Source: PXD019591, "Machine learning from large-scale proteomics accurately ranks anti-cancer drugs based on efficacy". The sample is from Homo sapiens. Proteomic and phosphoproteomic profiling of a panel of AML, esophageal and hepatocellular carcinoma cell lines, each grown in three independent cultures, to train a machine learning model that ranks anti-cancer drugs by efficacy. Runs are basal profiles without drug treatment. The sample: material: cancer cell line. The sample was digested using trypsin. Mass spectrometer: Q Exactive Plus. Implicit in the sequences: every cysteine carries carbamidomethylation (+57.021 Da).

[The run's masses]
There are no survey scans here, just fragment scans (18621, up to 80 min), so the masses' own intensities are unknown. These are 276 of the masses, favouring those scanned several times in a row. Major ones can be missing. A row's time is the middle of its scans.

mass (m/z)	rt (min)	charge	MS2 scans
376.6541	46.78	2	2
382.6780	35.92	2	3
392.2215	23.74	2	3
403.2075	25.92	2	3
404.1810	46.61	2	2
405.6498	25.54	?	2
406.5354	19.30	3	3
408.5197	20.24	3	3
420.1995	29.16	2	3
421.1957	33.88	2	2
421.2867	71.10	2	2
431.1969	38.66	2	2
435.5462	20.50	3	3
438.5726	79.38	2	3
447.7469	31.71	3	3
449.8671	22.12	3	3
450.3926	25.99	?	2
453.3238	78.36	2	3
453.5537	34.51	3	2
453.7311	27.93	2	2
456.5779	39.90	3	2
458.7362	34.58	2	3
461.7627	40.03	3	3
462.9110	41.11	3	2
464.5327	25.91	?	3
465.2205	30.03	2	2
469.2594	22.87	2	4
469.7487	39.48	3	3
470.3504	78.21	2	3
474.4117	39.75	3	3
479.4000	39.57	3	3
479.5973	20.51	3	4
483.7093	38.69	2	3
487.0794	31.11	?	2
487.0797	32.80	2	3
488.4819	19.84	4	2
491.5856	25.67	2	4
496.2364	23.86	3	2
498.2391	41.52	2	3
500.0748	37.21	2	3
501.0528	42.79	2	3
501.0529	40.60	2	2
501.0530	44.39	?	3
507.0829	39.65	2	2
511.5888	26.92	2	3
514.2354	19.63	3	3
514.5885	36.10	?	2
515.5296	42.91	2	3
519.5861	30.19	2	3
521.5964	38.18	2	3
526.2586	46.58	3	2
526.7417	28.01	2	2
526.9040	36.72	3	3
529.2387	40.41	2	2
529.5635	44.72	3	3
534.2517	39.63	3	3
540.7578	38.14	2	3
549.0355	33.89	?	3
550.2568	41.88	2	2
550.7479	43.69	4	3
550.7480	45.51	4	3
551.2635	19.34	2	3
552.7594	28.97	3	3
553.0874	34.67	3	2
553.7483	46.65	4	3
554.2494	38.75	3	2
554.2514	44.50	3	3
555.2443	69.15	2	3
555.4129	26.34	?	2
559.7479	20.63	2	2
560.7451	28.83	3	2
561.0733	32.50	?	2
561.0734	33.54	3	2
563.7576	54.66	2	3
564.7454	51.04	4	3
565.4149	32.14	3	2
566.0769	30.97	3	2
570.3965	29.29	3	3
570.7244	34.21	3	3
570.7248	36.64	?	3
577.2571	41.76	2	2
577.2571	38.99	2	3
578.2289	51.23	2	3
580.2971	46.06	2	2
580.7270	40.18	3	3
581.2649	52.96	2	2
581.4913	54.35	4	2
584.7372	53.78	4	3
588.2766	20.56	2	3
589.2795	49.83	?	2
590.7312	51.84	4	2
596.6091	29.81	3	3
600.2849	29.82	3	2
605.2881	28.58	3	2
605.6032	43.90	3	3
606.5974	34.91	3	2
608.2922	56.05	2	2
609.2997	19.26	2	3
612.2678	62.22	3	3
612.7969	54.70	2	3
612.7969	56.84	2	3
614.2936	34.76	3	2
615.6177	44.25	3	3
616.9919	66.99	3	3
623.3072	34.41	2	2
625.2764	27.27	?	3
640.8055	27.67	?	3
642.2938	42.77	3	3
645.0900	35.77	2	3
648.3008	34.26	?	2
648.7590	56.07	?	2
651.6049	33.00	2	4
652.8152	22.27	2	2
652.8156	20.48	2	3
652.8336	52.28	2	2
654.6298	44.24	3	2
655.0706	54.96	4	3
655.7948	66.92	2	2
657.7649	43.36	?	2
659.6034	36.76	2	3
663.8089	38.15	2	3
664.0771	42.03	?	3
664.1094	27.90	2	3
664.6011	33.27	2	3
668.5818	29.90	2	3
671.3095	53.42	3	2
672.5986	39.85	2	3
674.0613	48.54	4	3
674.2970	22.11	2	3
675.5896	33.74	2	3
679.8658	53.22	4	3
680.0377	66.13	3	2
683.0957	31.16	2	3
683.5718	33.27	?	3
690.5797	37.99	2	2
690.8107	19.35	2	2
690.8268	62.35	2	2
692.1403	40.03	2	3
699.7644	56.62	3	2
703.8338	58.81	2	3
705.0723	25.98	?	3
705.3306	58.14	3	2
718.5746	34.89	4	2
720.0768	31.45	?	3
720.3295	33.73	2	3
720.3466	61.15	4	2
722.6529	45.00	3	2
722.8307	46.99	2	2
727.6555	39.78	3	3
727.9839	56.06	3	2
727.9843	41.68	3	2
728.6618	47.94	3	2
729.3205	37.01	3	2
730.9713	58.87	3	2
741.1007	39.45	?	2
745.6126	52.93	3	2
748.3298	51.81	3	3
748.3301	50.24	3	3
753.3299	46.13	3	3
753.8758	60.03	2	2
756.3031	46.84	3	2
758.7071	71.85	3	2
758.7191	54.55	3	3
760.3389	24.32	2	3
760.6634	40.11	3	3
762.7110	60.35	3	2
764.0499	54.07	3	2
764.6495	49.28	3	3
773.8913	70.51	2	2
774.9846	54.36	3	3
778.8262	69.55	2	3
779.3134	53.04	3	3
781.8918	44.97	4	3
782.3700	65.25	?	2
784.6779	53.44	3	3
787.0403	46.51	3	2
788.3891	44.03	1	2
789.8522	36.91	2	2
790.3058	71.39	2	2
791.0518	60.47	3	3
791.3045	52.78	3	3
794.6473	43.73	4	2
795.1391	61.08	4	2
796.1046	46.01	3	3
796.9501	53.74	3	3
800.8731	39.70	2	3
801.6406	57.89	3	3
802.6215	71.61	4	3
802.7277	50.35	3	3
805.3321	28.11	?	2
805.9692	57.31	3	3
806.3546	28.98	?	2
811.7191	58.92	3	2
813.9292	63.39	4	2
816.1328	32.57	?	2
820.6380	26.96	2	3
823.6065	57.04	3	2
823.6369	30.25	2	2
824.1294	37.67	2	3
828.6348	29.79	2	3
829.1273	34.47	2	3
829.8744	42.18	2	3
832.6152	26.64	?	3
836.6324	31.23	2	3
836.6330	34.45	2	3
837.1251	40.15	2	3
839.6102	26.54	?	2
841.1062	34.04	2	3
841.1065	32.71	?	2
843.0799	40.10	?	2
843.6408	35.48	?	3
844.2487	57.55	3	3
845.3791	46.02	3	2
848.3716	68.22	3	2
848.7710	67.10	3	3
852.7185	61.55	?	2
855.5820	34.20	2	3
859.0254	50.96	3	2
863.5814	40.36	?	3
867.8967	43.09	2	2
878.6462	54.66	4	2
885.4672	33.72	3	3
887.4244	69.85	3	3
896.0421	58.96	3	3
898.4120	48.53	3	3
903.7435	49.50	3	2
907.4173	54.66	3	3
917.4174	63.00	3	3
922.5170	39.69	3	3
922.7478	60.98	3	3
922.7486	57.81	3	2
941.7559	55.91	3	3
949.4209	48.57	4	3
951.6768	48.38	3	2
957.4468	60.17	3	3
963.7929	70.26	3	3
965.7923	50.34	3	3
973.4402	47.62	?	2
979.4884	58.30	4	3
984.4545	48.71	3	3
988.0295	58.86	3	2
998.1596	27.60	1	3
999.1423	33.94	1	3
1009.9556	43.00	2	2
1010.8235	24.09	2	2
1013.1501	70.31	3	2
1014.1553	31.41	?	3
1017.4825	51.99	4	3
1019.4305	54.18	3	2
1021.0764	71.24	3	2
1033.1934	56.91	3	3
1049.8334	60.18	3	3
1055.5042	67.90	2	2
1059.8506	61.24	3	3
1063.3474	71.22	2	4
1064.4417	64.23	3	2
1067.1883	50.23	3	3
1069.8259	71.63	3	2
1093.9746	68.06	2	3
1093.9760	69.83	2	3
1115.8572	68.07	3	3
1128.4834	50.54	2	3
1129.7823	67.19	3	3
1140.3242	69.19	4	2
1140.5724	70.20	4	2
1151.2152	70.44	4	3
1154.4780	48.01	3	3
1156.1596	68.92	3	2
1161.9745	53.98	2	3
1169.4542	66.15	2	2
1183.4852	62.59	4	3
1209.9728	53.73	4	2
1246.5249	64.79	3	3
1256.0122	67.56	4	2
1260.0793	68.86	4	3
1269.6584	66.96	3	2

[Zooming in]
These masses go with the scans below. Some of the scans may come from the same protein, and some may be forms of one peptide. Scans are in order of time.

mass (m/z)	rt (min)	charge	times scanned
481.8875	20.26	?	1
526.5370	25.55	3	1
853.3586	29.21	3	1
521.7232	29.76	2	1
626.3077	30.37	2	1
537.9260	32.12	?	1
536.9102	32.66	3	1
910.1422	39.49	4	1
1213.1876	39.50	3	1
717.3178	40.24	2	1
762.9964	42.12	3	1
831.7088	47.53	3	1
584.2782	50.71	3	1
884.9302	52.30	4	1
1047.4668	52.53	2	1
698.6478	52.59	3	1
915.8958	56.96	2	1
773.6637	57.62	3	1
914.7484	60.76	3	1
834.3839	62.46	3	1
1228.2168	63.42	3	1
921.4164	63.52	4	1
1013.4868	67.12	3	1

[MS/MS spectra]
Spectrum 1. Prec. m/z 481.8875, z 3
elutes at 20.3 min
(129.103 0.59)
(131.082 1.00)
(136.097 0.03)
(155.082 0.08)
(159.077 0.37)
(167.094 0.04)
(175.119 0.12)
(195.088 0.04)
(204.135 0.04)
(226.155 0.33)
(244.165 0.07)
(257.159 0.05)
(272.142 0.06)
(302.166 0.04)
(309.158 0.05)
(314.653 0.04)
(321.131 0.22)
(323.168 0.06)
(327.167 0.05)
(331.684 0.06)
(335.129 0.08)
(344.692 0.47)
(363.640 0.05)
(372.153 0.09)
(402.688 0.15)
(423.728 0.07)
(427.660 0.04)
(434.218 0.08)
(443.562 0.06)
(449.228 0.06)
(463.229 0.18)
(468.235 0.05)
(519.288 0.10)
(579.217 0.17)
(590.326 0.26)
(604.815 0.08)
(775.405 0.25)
Peak annotations:
y1	175.12
y2-NH3	257.16
b7-H3PO4++	314.65
b6++	335.13
b7++	363.64
b5-H3PO4	434.22
precursor-H3PO4+++	449.23
y5	519.29
y6	590.33
y13-H3PO4++	604.82
y8	775.41
Leading candidate: HS[+79.9663]GIGHGQASSAVR
P(correct): 99%
Protein: Filaggrin (FLG, P20930), a common contaminant

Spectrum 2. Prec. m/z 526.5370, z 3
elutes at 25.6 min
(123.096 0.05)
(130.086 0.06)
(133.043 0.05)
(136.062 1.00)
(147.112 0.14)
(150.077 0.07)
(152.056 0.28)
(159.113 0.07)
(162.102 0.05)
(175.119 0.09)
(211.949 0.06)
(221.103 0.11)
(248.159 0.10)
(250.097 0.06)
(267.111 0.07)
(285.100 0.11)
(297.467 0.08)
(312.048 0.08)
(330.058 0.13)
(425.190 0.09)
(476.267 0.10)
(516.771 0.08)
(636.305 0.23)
Peak annotations:
y1-NH3	130.09
imm. C(cam)	133.04
y1	147.11
b2-CH4SO	221.10
y2	248.16
b2	285.10
y8-H3PO4++	425.19
y4	476.27
y5	636.31
Leading candidate: M[+15.9949]HSTGTGS[+79.9663]SCDLTK
P(correct): 30%
Other candidates: M[+15.9949]HS[+79.9663]TGTGSSCDLTK (prob. 20%); M[+15.9949]HSTGTGSS[+79.9663]CDLTK (prob. 15%); M[+15.9949]HSTGT[+79.9663]GSSCDLTK (prob. 10%); anything else (prob. 25%)
Positional isomers that this scan does not fully resolve.
Protein: Rho GTPase-activating protein 31 (ARHGAP31, Q2M1Z3), if the peptide is right

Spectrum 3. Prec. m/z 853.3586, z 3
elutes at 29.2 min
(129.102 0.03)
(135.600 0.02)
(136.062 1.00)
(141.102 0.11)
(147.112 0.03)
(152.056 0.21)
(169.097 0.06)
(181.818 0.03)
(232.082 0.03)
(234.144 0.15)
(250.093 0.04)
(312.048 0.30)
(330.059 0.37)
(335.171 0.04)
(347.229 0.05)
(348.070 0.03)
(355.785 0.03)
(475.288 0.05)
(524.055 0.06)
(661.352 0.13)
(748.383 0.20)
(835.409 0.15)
Peak annotations:
y1-H2O	129.10
a2	141.10
y1	147.11
b2	169.10
y2	234.14
b4-H3PO4	335.17
y3	347.23
y4	475.29
y6	661.35
y7	748.38
y8	835.41
Leading candidate: APPS[+79.9663]PSTNSSSNNSSNNSSGEQLSK
P(correct): 40%
Other candidates: APPSPSTNSSSNNSS[+79.9663]NNSSGEQLSK (prob. 10%); APPSPSTNSSSNNS[+79.9663]SNNSSGEQLSK (prob. 10%); APPSPSTNS[+79.9663]SSNNSSNNSSGEQLSK (prob. 5%); anything else (prob. 35%)
Positional isomers that this scan does not fully resolve.
Protein: RNA-binding motif, single-stranded-interacting protein 3 (RBMS3, Q6XE24), if the peptide is right

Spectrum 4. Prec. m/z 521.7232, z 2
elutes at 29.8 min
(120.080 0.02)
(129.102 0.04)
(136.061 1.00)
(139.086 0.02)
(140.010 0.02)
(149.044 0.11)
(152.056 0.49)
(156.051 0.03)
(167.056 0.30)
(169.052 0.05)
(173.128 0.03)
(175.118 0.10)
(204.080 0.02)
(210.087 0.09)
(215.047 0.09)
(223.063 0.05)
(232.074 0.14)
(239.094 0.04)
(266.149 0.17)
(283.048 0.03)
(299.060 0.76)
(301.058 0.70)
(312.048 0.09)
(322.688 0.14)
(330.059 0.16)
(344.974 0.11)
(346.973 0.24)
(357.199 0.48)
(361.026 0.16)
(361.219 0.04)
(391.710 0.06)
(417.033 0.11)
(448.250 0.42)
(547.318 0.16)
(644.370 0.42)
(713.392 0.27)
Peak annotations:
y1	175.12
a2	204.08
b2	232.07
y6++	322.69
y7-H3PO4++	357.20
y3	361.22
y4	448.25
y5	547.32
y6	644.37
y7-H3PO4	713.39
Leading candidate: ACS[+79.9663]PVSSVR
P(correct): 99%
Protein: Deoxynucleotidyltransferase terminal-interacting protein 2 (DNTTIP2, Q5QJE6)

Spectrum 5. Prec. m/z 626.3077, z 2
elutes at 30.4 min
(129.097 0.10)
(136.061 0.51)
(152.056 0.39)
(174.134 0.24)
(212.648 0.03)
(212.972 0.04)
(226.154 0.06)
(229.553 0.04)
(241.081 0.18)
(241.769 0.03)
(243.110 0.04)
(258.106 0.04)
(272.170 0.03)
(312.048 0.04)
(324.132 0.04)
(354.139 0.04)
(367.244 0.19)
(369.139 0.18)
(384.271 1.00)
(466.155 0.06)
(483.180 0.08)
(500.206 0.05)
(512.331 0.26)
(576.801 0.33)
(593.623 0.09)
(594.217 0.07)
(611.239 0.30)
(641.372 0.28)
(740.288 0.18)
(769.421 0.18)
Peak annotations: no ion series assigned
Leading candidate: not identified

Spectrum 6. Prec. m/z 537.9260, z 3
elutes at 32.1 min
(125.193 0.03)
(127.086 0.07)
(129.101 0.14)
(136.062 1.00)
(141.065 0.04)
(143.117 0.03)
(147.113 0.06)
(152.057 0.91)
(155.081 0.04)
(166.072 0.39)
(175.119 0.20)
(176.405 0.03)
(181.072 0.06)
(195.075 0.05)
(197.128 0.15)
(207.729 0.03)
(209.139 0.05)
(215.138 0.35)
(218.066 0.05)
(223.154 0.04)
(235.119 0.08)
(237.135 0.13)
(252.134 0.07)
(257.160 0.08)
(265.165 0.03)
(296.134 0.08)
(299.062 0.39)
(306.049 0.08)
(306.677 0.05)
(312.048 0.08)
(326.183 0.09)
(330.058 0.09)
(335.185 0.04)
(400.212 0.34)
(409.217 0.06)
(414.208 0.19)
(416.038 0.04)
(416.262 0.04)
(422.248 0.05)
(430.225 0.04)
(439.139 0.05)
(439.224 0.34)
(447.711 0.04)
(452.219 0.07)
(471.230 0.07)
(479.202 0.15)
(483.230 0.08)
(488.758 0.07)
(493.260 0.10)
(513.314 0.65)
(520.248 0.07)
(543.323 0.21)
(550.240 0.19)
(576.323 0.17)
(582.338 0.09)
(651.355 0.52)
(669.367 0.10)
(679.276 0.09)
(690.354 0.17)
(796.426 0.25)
Peak annotations:
y1	175.12
a2	215.14
y4++	257.16
internal GTH	296.13
b6++	326.18
y6-H3PO4++	335.19
internal LGTH	409.22
b8-H2O++	414.21
y3	416.26
y4	513.31
b5-H2O	520.25
b10++	550.24
y5-H3PO4	582.34
b6	651.36
y6-H3PO4	669.37
b7-H2O	690.35
Leading candidate: ELGTHLGHSS[+79.9663]PQIR
P(correct): 80%
Other candidates: ELGT[+79.9663]HLGHSSPQIR (prob. 5%); ELGTHLGHS[+79.9663]SPQIR (prob. 5%)
Positional isomers that this scan does not fully resolve.
Protein: Rho GTPase-activating protein 31 (ARHGAP31, Q2M1Z3)

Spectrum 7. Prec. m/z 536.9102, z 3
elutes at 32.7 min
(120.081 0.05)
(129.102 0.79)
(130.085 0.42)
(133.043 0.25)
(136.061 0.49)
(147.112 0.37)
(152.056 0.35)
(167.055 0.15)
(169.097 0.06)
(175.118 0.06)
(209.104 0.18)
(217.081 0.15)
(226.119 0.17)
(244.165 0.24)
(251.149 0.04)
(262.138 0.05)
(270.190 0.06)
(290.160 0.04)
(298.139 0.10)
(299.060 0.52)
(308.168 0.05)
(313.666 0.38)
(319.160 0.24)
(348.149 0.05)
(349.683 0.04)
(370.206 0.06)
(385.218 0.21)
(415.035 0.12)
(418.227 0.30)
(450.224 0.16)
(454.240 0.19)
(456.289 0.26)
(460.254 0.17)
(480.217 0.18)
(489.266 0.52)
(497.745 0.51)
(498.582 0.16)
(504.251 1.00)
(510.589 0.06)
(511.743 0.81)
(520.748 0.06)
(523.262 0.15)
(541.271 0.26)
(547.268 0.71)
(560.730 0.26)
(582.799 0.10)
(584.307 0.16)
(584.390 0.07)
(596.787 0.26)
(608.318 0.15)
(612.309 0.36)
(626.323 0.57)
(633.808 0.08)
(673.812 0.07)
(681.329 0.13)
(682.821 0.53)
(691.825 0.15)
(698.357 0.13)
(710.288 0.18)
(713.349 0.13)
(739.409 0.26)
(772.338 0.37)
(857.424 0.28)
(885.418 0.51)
Peak annotations:
y1-H2O	129.10
y1-NH3	130.09
imm. C(cam)	133.04
y1	147.11
internal HA	209.10
internal LH	251.15
y2	262.14
b2	270.19
internal HAV	308.17
y6++	313.67
y3	319.16
y7++	370.21
b3	385.22
y4	418.23
y8++	450.22
b4-H3PO4	454.24
y5	489.27
precursor-H3PO4+++	504.25
b9-H3PO4++	511.74
y10-NH3++	520.75
b5-H3PO4	541.27
b10-H3PO4++	547.27
b9++	560.73
b11-H3PO4++	596.79
y6-H2O	608.32
b6-H3PO4	612.31
y6	626.32
b13-H3PO4++	682.82
b6	710.29
y7	739.41
b7-H3PO4	772.34
b8-H3PO4	885.42
Leading candidate: RLDS[+79.9663]SACLHAVGDK
P(correct): 80%
Other candidates: RLDSS[+79.9663]ACLHAVGDK (prob. 20%)
Positional isomers that this scan does not fully resolve.
Protein: Glutamine--fructose-6-phosphate aminotransferase [isomerizing] 2 (GFPT2, O94808)

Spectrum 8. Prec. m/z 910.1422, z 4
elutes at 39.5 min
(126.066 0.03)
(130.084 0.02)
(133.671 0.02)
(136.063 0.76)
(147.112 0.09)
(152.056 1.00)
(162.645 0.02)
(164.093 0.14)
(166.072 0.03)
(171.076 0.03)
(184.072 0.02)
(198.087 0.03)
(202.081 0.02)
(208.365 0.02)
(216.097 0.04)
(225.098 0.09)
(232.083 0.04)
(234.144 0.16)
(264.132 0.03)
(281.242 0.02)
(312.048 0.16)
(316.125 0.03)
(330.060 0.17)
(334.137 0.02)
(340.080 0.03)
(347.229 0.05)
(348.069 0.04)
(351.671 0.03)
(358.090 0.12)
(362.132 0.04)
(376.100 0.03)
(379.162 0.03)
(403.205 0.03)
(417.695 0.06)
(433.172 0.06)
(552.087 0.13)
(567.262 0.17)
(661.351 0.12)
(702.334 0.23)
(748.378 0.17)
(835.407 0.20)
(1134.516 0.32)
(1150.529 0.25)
Peak annotations:
y1-NH3	130.08
y1	147.11
b2-H2O	198.09
b2	216.10
y2	234.14
internal SNN	316.13
y3	347.23
b3-NH3	362.13
b3	379.16
internal PAPH	403.21
b8-H2O++	417.70
b4-NH3	433.17
b11-H2O++	567.26
y6	661.35
y7	748.38
y8	835.41
b11-NH3	1134.52
y11	1150.53
Leading candidate: QSYAPAPHPMAPPS[+79.9663]PSTNSSSNNSSNNSSGEQLSK
P(correct): 40%
Other candidates: QSYAPAPHPMAPPSPSTNS[+79.9663]SSNNSSNNSSGEQLSK (prob. 10%); QSYAPAPHPMAPPSPSTNSS[+79.9663]SNNSSNNSSGEQLSK (prob. 10%); QSYAPAPHPMAPPSPS[+79.9663]TNSSSNNSSNNSSGEQLSK (prob. 10%); anything else (prob. 30%)
Positional isomers that this scan does not fully resolve.
Protein: RNA-binding motif, single-stranded-interacting protein 3 (RBMS3, Q6XE24), if the peptide is right

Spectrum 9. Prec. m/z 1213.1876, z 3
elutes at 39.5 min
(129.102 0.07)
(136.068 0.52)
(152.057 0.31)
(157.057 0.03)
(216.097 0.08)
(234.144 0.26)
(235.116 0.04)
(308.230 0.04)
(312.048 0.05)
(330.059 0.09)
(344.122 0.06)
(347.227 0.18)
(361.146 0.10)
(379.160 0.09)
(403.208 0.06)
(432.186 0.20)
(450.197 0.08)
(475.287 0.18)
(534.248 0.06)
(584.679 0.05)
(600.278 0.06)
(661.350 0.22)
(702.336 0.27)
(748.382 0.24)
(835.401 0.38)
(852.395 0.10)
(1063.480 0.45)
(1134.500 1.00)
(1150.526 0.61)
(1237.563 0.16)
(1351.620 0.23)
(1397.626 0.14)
Peak annotations:
y1-H2O	129.10
b2	216.10
y2	234.14
internal PH	235.12
y3	347.23
b3-H2O	361.15
b3	379.16
internal PAPH	403.21
b4-H2O	432.19
b4	450.20
y4	475.29
internal PHPMA	534.25
b6-H2O	600.28
y6	661.35
y7	748.38
b8	852.40
b11-NH3	1134.50
y11	1150.53
y12	1237.56
Leading candidate: QSYAPAPHPMAPPS[+79.9663]PSTNSSSNNSSNNSSGEQLSK
P(correct): 55%
Other candidates: QSYAPAPHPMAPPSPSTNSS[+79.9663]SNNSSNNSSGEQLSK (prob. 10%); QSYAPAPHPMAPPSPSTNS[+79.9663]SSNNSSNNSSGEQLSK (prob. 5%); QSYAPAPHPMAPPSPS[+79.9663]TNSSSNNSSNNSSGEQLSK (prob. 5%); anything else (prob. 25%)
Positional isomers that this scan does not fully resolve.
Protein: RNA-binding motif, single-stranded-interacting protein 3 (RBMS3, Q6XE24), if the peptide is right

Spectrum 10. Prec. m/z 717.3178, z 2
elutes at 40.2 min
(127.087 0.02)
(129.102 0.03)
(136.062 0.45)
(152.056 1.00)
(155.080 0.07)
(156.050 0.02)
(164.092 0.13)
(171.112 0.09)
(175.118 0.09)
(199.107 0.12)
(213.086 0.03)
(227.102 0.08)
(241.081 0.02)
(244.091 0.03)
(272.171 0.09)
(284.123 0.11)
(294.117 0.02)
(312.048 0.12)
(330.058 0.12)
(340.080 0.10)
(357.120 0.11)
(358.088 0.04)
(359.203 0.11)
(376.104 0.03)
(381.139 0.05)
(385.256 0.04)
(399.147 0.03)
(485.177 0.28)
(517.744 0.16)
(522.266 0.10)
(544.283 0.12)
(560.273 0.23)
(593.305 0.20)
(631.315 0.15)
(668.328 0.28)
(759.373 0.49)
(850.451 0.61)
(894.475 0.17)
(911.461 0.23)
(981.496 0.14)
Peak annotations:
a2	171.11
y1	175.12
b2	199.11
y2	272.17
y3	359.20
y4	522.27
y5	593.31
precursor-H3PO4++	668.33
y9	981.50
Leading candidate: TPS[+79.9663]SSSTLAYSPR
P(correct): 55%
Other candidates: TPSS[+79.9663]SSTLAYSPR (prob. 35%); T[+79.9663]PSSSSTLAYSPR (prob. 5%)
Positional isomers that this scan does not fully resolve.
Protein: E3 ubiquitin-protein ligase TRAF7 (TRAF7, Q6Q0C0)

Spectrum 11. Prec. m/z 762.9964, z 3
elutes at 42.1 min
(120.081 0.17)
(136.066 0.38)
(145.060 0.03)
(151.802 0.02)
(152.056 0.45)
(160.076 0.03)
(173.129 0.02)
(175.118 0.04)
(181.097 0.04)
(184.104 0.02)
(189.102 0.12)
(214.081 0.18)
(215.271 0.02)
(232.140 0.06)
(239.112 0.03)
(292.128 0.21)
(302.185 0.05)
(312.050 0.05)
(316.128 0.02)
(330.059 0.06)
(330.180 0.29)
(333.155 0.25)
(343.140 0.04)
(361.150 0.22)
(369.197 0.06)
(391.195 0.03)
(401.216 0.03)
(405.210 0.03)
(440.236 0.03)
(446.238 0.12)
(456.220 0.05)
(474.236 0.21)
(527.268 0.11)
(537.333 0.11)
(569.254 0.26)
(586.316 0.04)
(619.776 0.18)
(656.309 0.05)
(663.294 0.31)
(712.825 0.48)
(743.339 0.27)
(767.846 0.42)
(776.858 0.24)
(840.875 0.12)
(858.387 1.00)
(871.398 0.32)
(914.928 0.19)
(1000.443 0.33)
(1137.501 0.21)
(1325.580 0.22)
Peak annotations:
imm. F	120.08
b2	145.06
y1	175.12
b3-H3PO4	214.08
y2	232.14
internal TH	239.11
internal YQ	292.13
b4-H3PO4	361.15
y3	369.20
internal YQV	391.20
internal IYQ	405.21
y4	440.24
b5-H3PO4	474.24
y5	527.27
y10++	569.25
y11++	619.78
y6	656.31
y12++	663.29
y13++	712.83
y7	743.34
y14-H2O++	767.85
y14++	776.86
y15++	858.39
y8	871.40
y16++	914.93
y9	1000.44
y10	1137.50
y12	1325.58
Leading candidate: SGS[+79.9663]FIYQVSTHEQSESAHGR
P(correct): 50%
Other candidates: SGS[+79.9663]FLYQVSTHEQSESAHGR (prob. 50%)
The I/L forms fit the peaks equally well.
Protein: Filaggrin (FLG, P20930), a common contaminant

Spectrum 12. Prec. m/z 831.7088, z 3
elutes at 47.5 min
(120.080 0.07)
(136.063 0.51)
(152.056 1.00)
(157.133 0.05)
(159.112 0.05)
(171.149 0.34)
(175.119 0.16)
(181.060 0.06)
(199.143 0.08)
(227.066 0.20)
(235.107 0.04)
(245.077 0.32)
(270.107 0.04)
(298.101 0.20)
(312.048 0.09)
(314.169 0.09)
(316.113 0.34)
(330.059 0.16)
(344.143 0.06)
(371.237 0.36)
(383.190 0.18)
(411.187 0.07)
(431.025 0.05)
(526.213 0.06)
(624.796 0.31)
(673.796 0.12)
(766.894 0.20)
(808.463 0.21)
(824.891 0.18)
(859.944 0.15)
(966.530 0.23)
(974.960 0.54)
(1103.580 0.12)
Peak annotations:
y1	175.12
b2-H2O	227.07
b2	245.08
b3-H2O	298.10
b3	316.11
internal LDD	344.14
y3	371.24
b4-H2O	411.19
b5-H2O	526.21
y8-H3PO4	808.46
y16++	824.89
y10-H3PO4	966.53
Leading candidate: EDALDDSVSSSSVHASPLASS[+79.9663]PVR
P(correct): 65%
Other candidates: EDALDDSVSSSSVHASPLAS[+79.9663]SPVR (prob. 20%); anything else (prob. 15%)
Positional isomers that this scan does not fully resolve.
Protein: E3 SUMO-protein ligase RanBP2 (RANBP2, P49792) (or a close relative)

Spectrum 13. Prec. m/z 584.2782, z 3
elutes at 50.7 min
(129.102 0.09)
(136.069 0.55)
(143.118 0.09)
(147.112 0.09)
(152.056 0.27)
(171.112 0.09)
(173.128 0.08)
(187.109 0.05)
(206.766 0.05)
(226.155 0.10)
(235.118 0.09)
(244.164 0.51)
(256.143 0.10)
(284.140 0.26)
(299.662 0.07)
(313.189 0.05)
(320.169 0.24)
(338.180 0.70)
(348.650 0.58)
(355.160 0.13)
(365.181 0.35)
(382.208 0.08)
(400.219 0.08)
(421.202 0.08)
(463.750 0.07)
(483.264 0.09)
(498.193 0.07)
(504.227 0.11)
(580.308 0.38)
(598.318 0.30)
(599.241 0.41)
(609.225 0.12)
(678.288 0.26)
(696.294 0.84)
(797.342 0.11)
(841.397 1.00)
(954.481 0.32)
Peak annotations:
y1-H2O	129.10
internal GI-CO	143.12
y1	147.11
internal GI	171.11
a2	173.13
y2-H2O	226.16
internal HP	235.12
y2	244.16
internal PW-CO	256.14
internal PW	284.14
y6-H3PO4++	299.66
y3-H3PO4	313.19
b3-H2O	320.17
b3	338.18
y6++	348.65
y4-H3PO4	400.22
b7++	421.20
y4	498.19
y6-H3PO4	598.32
y5	599.24
y6-H2O	678.29
y6	696.29
y7	797.34
b7	841.40
b8	954.48
Leading candidate: SLHPWYGITPTSS[+79.9663]PK
P(correct): 90%
Other candidates: SLHPWYGITPTS[+79.9663]SPK (prob. 5%)
Positional isomers that this scan does not fully resolve.
Protein: MICAL-like protein 1 (MICALL1, Q8N3F8)

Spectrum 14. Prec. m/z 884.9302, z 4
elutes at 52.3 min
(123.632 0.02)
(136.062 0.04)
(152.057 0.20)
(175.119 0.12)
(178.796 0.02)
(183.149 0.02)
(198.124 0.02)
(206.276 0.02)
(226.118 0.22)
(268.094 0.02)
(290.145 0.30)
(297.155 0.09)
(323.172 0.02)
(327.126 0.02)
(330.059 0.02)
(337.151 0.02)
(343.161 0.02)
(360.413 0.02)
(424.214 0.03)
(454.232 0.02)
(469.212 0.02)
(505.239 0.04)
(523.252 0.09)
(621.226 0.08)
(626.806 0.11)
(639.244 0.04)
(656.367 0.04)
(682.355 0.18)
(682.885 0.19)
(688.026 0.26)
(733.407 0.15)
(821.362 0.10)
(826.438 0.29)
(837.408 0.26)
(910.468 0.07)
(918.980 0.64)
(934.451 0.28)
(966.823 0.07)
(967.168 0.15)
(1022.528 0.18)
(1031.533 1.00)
Peak annotations:
y1	175.12
internal PQ-CO	198.12
internal PQ	226.12
y2	290.15
internal PQA	297.16
internal PPQ	323.17
b4-H3PO4	343.16
b6-H2O	621.23
y12++	682.89
y19+++	688.03
y13++	733.41
y15++	826.44
y17-NH3++	910.47
y17++	918.98
y28+++	966.82
y19-H2O++	1022.53
y19++	1031.53
Leading candidate: TAST[+79.9663]PTPPQTGGGLEPQANGETPQVAVIVRPDDR
P(correct): 50%
Other candidates: TAS[+79.9663]TPTPPQTGGGLEPQANGETPQVAVIVRPDDR (prob. 20%); TASTPT[+79.9663]PPQTGGGLEPQANGETPQVAVIVRPDDR (prob. 10%); T[+79.9663]ASTPTPPQTGGGLEPQANGETPQVAVIVRPDDR (prob. 10%)
Positional isomers that this scan does not fully resolve.
Protein: Eukaryotic translation initiation factor 4 gamma 1 (EIF4G1, Q04637)

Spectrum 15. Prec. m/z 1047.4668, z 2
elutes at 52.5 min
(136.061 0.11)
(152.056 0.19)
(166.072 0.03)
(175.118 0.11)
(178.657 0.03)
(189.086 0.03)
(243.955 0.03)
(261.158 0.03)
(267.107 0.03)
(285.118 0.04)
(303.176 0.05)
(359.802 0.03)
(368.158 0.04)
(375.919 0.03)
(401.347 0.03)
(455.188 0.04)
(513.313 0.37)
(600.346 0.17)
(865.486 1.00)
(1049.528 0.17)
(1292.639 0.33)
Peak annotations:
y1	175.12
internal ST	189.09
b3-H2O	285.12
y2	303.18
y4	513.31
y5	600.35
y8	865.49
y10-H3PO4	1049.53
y12-H3PO4	1292.64
Leading candidate: NSTGGTSVGWDS[+79.9663]PPASPLQR
P(correct): 90%
Protein: Alpha-1-syntrophin (SNTA1, Q13424)

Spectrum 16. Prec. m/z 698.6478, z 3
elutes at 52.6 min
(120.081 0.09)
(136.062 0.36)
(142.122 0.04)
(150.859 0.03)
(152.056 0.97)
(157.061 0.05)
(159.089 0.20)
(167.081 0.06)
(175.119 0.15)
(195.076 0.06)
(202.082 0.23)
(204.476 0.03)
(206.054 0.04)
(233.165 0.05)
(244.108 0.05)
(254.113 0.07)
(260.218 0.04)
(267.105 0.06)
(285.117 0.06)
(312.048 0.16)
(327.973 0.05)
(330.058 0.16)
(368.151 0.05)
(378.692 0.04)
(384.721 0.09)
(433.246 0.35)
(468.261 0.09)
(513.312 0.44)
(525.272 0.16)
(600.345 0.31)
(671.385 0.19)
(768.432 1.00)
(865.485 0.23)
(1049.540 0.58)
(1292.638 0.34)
Same neutral mass as scan 15, in a different charge state and at about the same time. Shared peaks include that scan's y1, y4, y5 and y8.
Peak annotations:
y1	175.12
b2	202.08
internal GW	244.11
b3-H2O	285.12
y7++	384.72
y8++	433.25
y4	513.31
y10-H3PO4++	525.27
y5	600.35
y6	671.39
y7	768.43
y8	865.49
y10-H3PO4	1049.54
y12-H3PO4	1292.64
Leading candidate: NSTGGTSVGWDS[+79.9663]PPASPLQR
P(correct): 90%
Protein: Alpha-1-syntrophin (SNTA1, Q13424)

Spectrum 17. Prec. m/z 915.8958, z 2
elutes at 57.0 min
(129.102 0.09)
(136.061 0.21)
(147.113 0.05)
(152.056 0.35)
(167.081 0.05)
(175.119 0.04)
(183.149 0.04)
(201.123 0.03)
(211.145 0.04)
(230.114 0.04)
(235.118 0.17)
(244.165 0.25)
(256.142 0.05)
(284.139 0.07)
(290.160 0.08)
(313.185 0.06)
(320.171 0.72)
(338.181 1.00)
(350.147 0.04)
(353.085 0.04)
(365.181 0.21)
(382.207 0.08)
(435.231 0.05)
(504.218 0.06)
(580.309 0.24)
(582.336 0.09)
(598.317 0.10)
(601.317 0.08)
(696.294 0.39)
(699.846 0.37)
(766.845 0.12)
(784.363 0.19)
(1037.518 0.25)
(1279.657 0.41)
Compared with scan 13, the neutral mass is about 79.96 Da heavier. Recurring here: that scan's b3, y1, y2 and y6.
Peak annotations:
y1-H2O	129.10
y1	147.11
b2	201.12
internal HP	235.12
y2	244.17
internal PW-CO	256.14
internal PW	284.14
y3-H3PO4	313.19
b3-H2O	320.17
b3	338.18
internal WY	350.15
b4	435.23
y6-H3PO4	598.32
y6	696.29
y13-H3PO4++	766.85
b9-H3PO4	1037.52
Leading candidate: SLHPWYGIT[+79.9663]PTSS[+79.9663]PK
P(correct): 70%
Other candidates: SLHPWYGIT[+79.9663]PTS[+79.9663]SPK (prob. 20%); SLHPWYGIT[+79.9663]PT[+79.9663]SSPK (prob. 5%)
Positional isomers that this scan does not fully resolve.
Protein: MICAL-like protein 1 (MICALL1, Q8N3F8)

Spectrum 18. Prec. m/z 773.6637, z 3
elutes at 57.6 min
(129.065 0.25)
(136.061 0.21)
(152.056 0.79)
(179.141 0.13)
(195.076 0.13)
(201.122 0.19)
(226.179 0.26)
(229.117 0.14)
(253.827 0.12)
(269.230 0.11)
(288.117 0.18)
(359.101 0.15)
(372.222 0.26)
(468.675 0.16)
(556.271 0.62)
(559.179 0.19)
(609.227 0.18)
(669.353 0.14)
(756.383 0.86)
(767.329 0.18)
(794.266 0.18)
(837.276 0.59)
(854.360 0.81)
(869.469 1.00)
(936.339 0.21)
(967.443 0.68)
Peak annotations:
internal IS	201.12
internal EV	229.12
internal SEA	288.12
b3-H2O	359.10
y3	372.22
y5-H3PO4	556.27
b5-H2O	559.18
y6-H3PO4	669.35
y7-H3PO4	756.38
y6	767.33
b7	837.28
y7	854.36
y8-H3PO4	869.47
b8	936.34
y8	967.44
Leading candidate: ECSEAMEVETSVISIDS[+79.9663]PQK
P(correct): 90%
Protein: TP53-binding protein 1 (TP53BP1, Q12888)

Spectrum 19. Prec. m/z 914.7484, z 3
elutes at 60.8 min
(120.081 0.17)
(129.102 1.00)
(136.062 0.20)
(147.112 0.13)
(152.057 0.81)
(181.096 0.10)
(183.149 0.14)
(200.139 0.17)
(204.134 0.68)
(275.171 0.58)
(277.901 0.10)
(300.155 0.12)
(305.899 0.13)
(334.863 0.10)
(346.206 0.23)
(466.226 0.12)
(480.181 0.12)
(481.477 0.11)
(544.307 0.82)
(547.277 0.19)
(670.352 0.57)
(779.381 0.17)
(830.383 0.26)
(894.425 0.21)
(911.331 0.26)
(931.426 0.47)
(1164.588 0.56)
Peak annotations:
imm. F	120.08
y1-H2O	129.10
y1	147.11
b2	200.14
y2	204.13
y3	275.17
internal DAI	300.16
y4	346.21
y6	544.31
b11++	547.28
y8-H3PO4	670.35
y9-H3PO4	830.38
y9-NH3	911.33
y10-H3PO4	931.43
b12	1164.59
Leading candidate: AKPIGPDDAIDALSSDFTCGS[+79.9663]PTAAGK
P(correct): 90%
Protein: a variant or close relative of Calpastatin (CAST, P20810)

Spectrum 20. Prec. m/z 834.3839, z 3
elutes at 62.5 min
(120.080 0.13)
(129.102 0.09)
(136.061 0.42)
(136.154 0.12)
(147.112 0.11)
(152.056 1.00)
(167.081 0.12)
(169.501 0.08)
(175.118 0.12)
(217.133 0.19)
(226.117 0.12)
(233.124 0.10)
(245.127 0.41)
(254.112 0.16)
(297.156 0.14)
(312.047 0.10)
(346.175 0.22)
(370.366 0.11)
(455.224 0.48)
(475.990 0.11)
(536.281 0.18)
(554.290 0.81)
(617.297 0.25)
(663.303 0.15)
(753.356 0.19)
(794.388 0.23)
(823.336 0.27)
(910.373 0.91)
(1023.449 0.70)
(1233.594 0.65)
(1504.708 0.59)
Peak annotations:
imm. F	120.08
a2	129.10
y1	175.12
b3-H2O	226.12
y2-NH3	245.13
b4-H2O	297.16
b6-H2O	455.22
b7-H2O	554.29
y11++	617.30
y6	663.30
y15-H3PO4++	794.39
y7	823.34
y8	910.37
y9	1023.45
y11	1233.59
y14	1504.71
Leading candidate: GVSASAVPFT[+79.9663]PSSPLLSCSQEGSR
P(correct): 40%
Other candidates: GVS[+79.9663]ASAVPFTPSSPLLSCSQEGSR (prob. 25%); GVSAS[+79.9663]AVPFTPSSPLLSCSQEGSR (prob. 20%); GVSASAVPFTPSS[+79.9663]PLLSCSQEGSR (prob. 5%)
Positional isomers that this scan does not fully resolve.
Protein: ARF GTPase-activating protein GIT1 (GIT1, Q9Y2X7)

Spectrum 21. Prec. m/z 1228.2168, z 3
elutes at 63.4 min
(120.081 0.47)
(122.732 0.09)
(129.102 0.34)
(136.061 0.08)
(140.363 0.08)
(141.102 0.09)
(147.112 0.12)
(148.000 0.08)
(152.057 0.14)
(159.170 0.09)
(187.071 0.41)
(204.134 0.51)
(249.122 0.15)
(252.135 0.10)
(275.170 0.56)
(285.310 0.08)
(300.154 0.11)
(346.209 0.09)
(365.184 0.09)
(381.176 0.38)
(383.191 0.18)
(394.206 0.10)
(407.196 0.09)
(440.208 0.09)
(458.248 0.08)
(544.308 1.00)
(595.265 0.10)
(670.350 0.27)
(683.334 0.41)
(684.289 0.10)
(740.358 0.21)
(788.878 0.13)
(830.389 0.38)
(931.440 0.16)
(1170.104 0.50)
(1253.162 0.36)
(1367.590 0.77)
Peak annotations:
imm. F	120.08
y1-H2O	129.10
y1	147.11
b2	187.07
y2	204.13
internal FT	249.12
internal GPP	252.14
y3	275.17
b3	300.15
y4	346.21
internal PPAD	381.18
b4-H2O	383.19
b5-H2O	440.21
y6	544.31
y8-H3PO4	670.35
y14-H3PO4	1367.59
Leading candidate: EGITGPPADSSKPIGPDDAIDALSSDFTCGS[+79.9663]PTAAGK
P(correct): 90%
Protein: Calpastatin (CAST, P20810)

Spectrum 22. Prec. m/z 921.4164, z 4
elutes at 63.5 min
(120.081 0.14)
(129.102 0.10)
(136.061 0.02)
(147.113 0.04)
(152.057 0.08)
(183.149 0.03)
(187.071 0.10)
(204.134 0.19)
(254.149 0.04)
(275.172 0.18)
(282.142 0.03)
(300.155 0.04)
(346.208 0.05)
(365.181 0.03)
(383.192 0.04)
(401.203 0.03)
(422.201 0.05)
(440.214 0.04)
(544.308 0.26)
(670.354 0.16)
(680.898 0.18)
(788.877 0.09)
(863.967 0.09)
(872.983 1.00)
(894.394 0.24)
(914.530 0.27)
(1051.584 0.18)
The same neutral mass as scan 21, at another charge and at about the same time. The peaks in common include scan 21's b2, b3, y1, y2, y3, y4 and y6.
Peak annotations:
imm. F	120.08
y1-H2O	129.10
y1	147.11
b2	187.07
y2	204.13
y3	275.17
b3-H2O	282.14
b3	300.16
y4	346.21
b4-H2O	383.19
b4	401.20
b5-H2O	440.21
y6	544.31
y8-H3PO4	670.35
Leading candidate: EGITGPPADSSKPIGPDDAIDALSSDFTCGS[+79.9663]PTAAGK
P(correct): 85%
Other candidates: anything else (prob. 15%)
Protein: Calpastatin (CAST, P20810)

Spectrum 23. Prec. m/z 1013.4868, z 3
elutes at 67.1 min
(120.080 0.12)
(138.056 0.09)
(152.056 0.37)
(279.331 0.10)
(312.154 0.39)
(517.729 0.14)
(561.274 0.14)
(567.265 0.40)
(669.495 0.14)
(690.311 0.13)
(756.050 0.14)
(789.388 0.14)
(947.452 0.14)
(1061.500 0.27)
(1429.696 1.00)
Peak annotations:
imm. F	120.08
y7	561.27
y8	690.31
y9	789.39
y11	947.45
y12	1061.50
y16	1429.70
Leading candidate: S[+79.9663]PSQSSLPAVVVETFPATVNGTVEGGSGAGR
P(correct): 35%
Other candidates: SPSQS[+79.9663]SLPAVVVETFPATVNGTVEGGSGAGR (prob. 5%); SPSQSS[+79.9663]LPAVVVETFPATVNGTVEGGSGAGR (prob. 5%); SPS[+79.9663]QSSLPAVVVETFPATVNGTVEGGSGAGR (prob. 5%); anything else (prob. 50%)
Positional isomers that this scan does not fully resolve.
Protein: a variant or close relative of Myc box-dependent-interacting protein 1 (BIN1, O00499), if the peptide is right

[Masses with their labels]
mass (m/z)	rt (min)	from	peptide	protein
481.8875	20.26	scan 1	HS[+79.9663]GIGHGQASSAVR	FLG, a contaminant
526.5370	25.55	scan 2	M[+15.9949]HSTGTGS[+79.9663]SCDLTK (only a guess)	ARHGAP31, if the peptide is right
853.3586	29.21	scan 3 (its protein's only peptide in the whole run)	APPS[+79.9663]PSTNSSSNNSSNNSSGEQLSK (only a guess)	RBMS3, if the peptide is right (rests on one peptide)
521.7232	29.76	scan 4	ACS[+79.9663]PVSSVR	DNTTIP2
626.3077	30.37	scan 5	unlabelled	-
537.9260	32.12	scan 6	ELGTHLGHSS[+79.9663]PQIR (site uncertain)	ARHGAP31
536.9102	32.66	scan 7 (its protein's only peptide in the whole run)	RLDS[+79.9663]SACLHAVGDK (site uncertain)	GFPT2 (rests on one peptide)
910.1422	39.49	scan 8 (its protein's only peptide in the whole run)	QSYAPAPHPMAPPS[+79.9663]PSTNSSSNNSSNNSSGEQLSK (only a guess)	RBMS3, if the peptide is right (rests on one peptide)
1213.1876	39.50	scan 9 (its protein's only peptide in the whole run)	QSYAPAPHPMAPPS[+79.9663]PSTNSSSNNSSNNSSGEQLSK (uncertain)	RBMS3, if the peptide is right (rests on one peptide)
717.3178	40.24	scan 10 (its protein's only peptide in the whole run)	TPS[+79.9663]SSSTLAYSPR (site uncertain)	TRAF7 (rests on one peptide)
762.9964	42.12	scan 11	SGS[+79.9663]FIYQVSTHEQSESAHGR (I or L uncertain)	FLG, a contaminant
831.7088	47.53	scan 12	EDALDDSVSSSSVHASPLASS[+79.9663]PVR (site uncertain)	RANBP2 (or a close relative)
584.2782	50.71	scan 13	SLHPWYGITPTSS[+79.9663]PK (site uncertain)	MICALL1
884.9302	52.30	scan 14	TAST[+79.9663]PTPPQTGGGLEPQANGETPQVAVIVRPDDR (site uncertain)	EIF4G1
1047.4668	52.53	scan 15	NSTGGTSVGWDS[+79.9663]PPASPLQR	SNTA1
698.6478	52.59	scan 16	NSTGGTSVGWDS[+79.9663]PPASPLQR	SNTA1
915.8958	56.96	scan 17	SLHPWYGIT[+79.9663]PTSS[+79.9663]PK (site uncertain)	MICALL1
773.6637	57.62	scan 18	ECSEAMEVETSVISIDS[+79.9663]PQK	TP53BP1
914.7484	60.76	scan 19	AKPIGPDDAIDALSSDFTCGS[+79.9663]PTAAGK	a variant or close relative of CAST
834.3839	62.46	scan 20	GVSASAVPFT[+79.9663]PSSPLLSCSQEGSR (site uncertain)	GIT1
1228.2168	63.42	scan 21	EGITGPPADSSKPIGPDDAIDALSSDFTCGS[+79.9663]PTAAGK	CAST
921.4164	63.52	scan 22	EGITGPPADSSKPIGPDDAIDALSSDFTCGS[+79.9663]PTAAGK	CAST
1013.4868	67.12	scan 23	S[+79.9663]PSQSSLPAVVVETFPATVNGTVEGGSGAGR (only a guess)	a variant or close relative of BIN1, if the peptide is right

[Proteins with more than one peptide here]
- Scans 1 and 11: 2 peptides of Filaggrin (FLG, P20930), a common contaminant. These scans cover residues 1114-1133 and 2019-2032 of its 4061 residues.
- Scans 19, 21 and 22: 2 peptides of Calpastatin (CAST, P20810) or of its close relatives.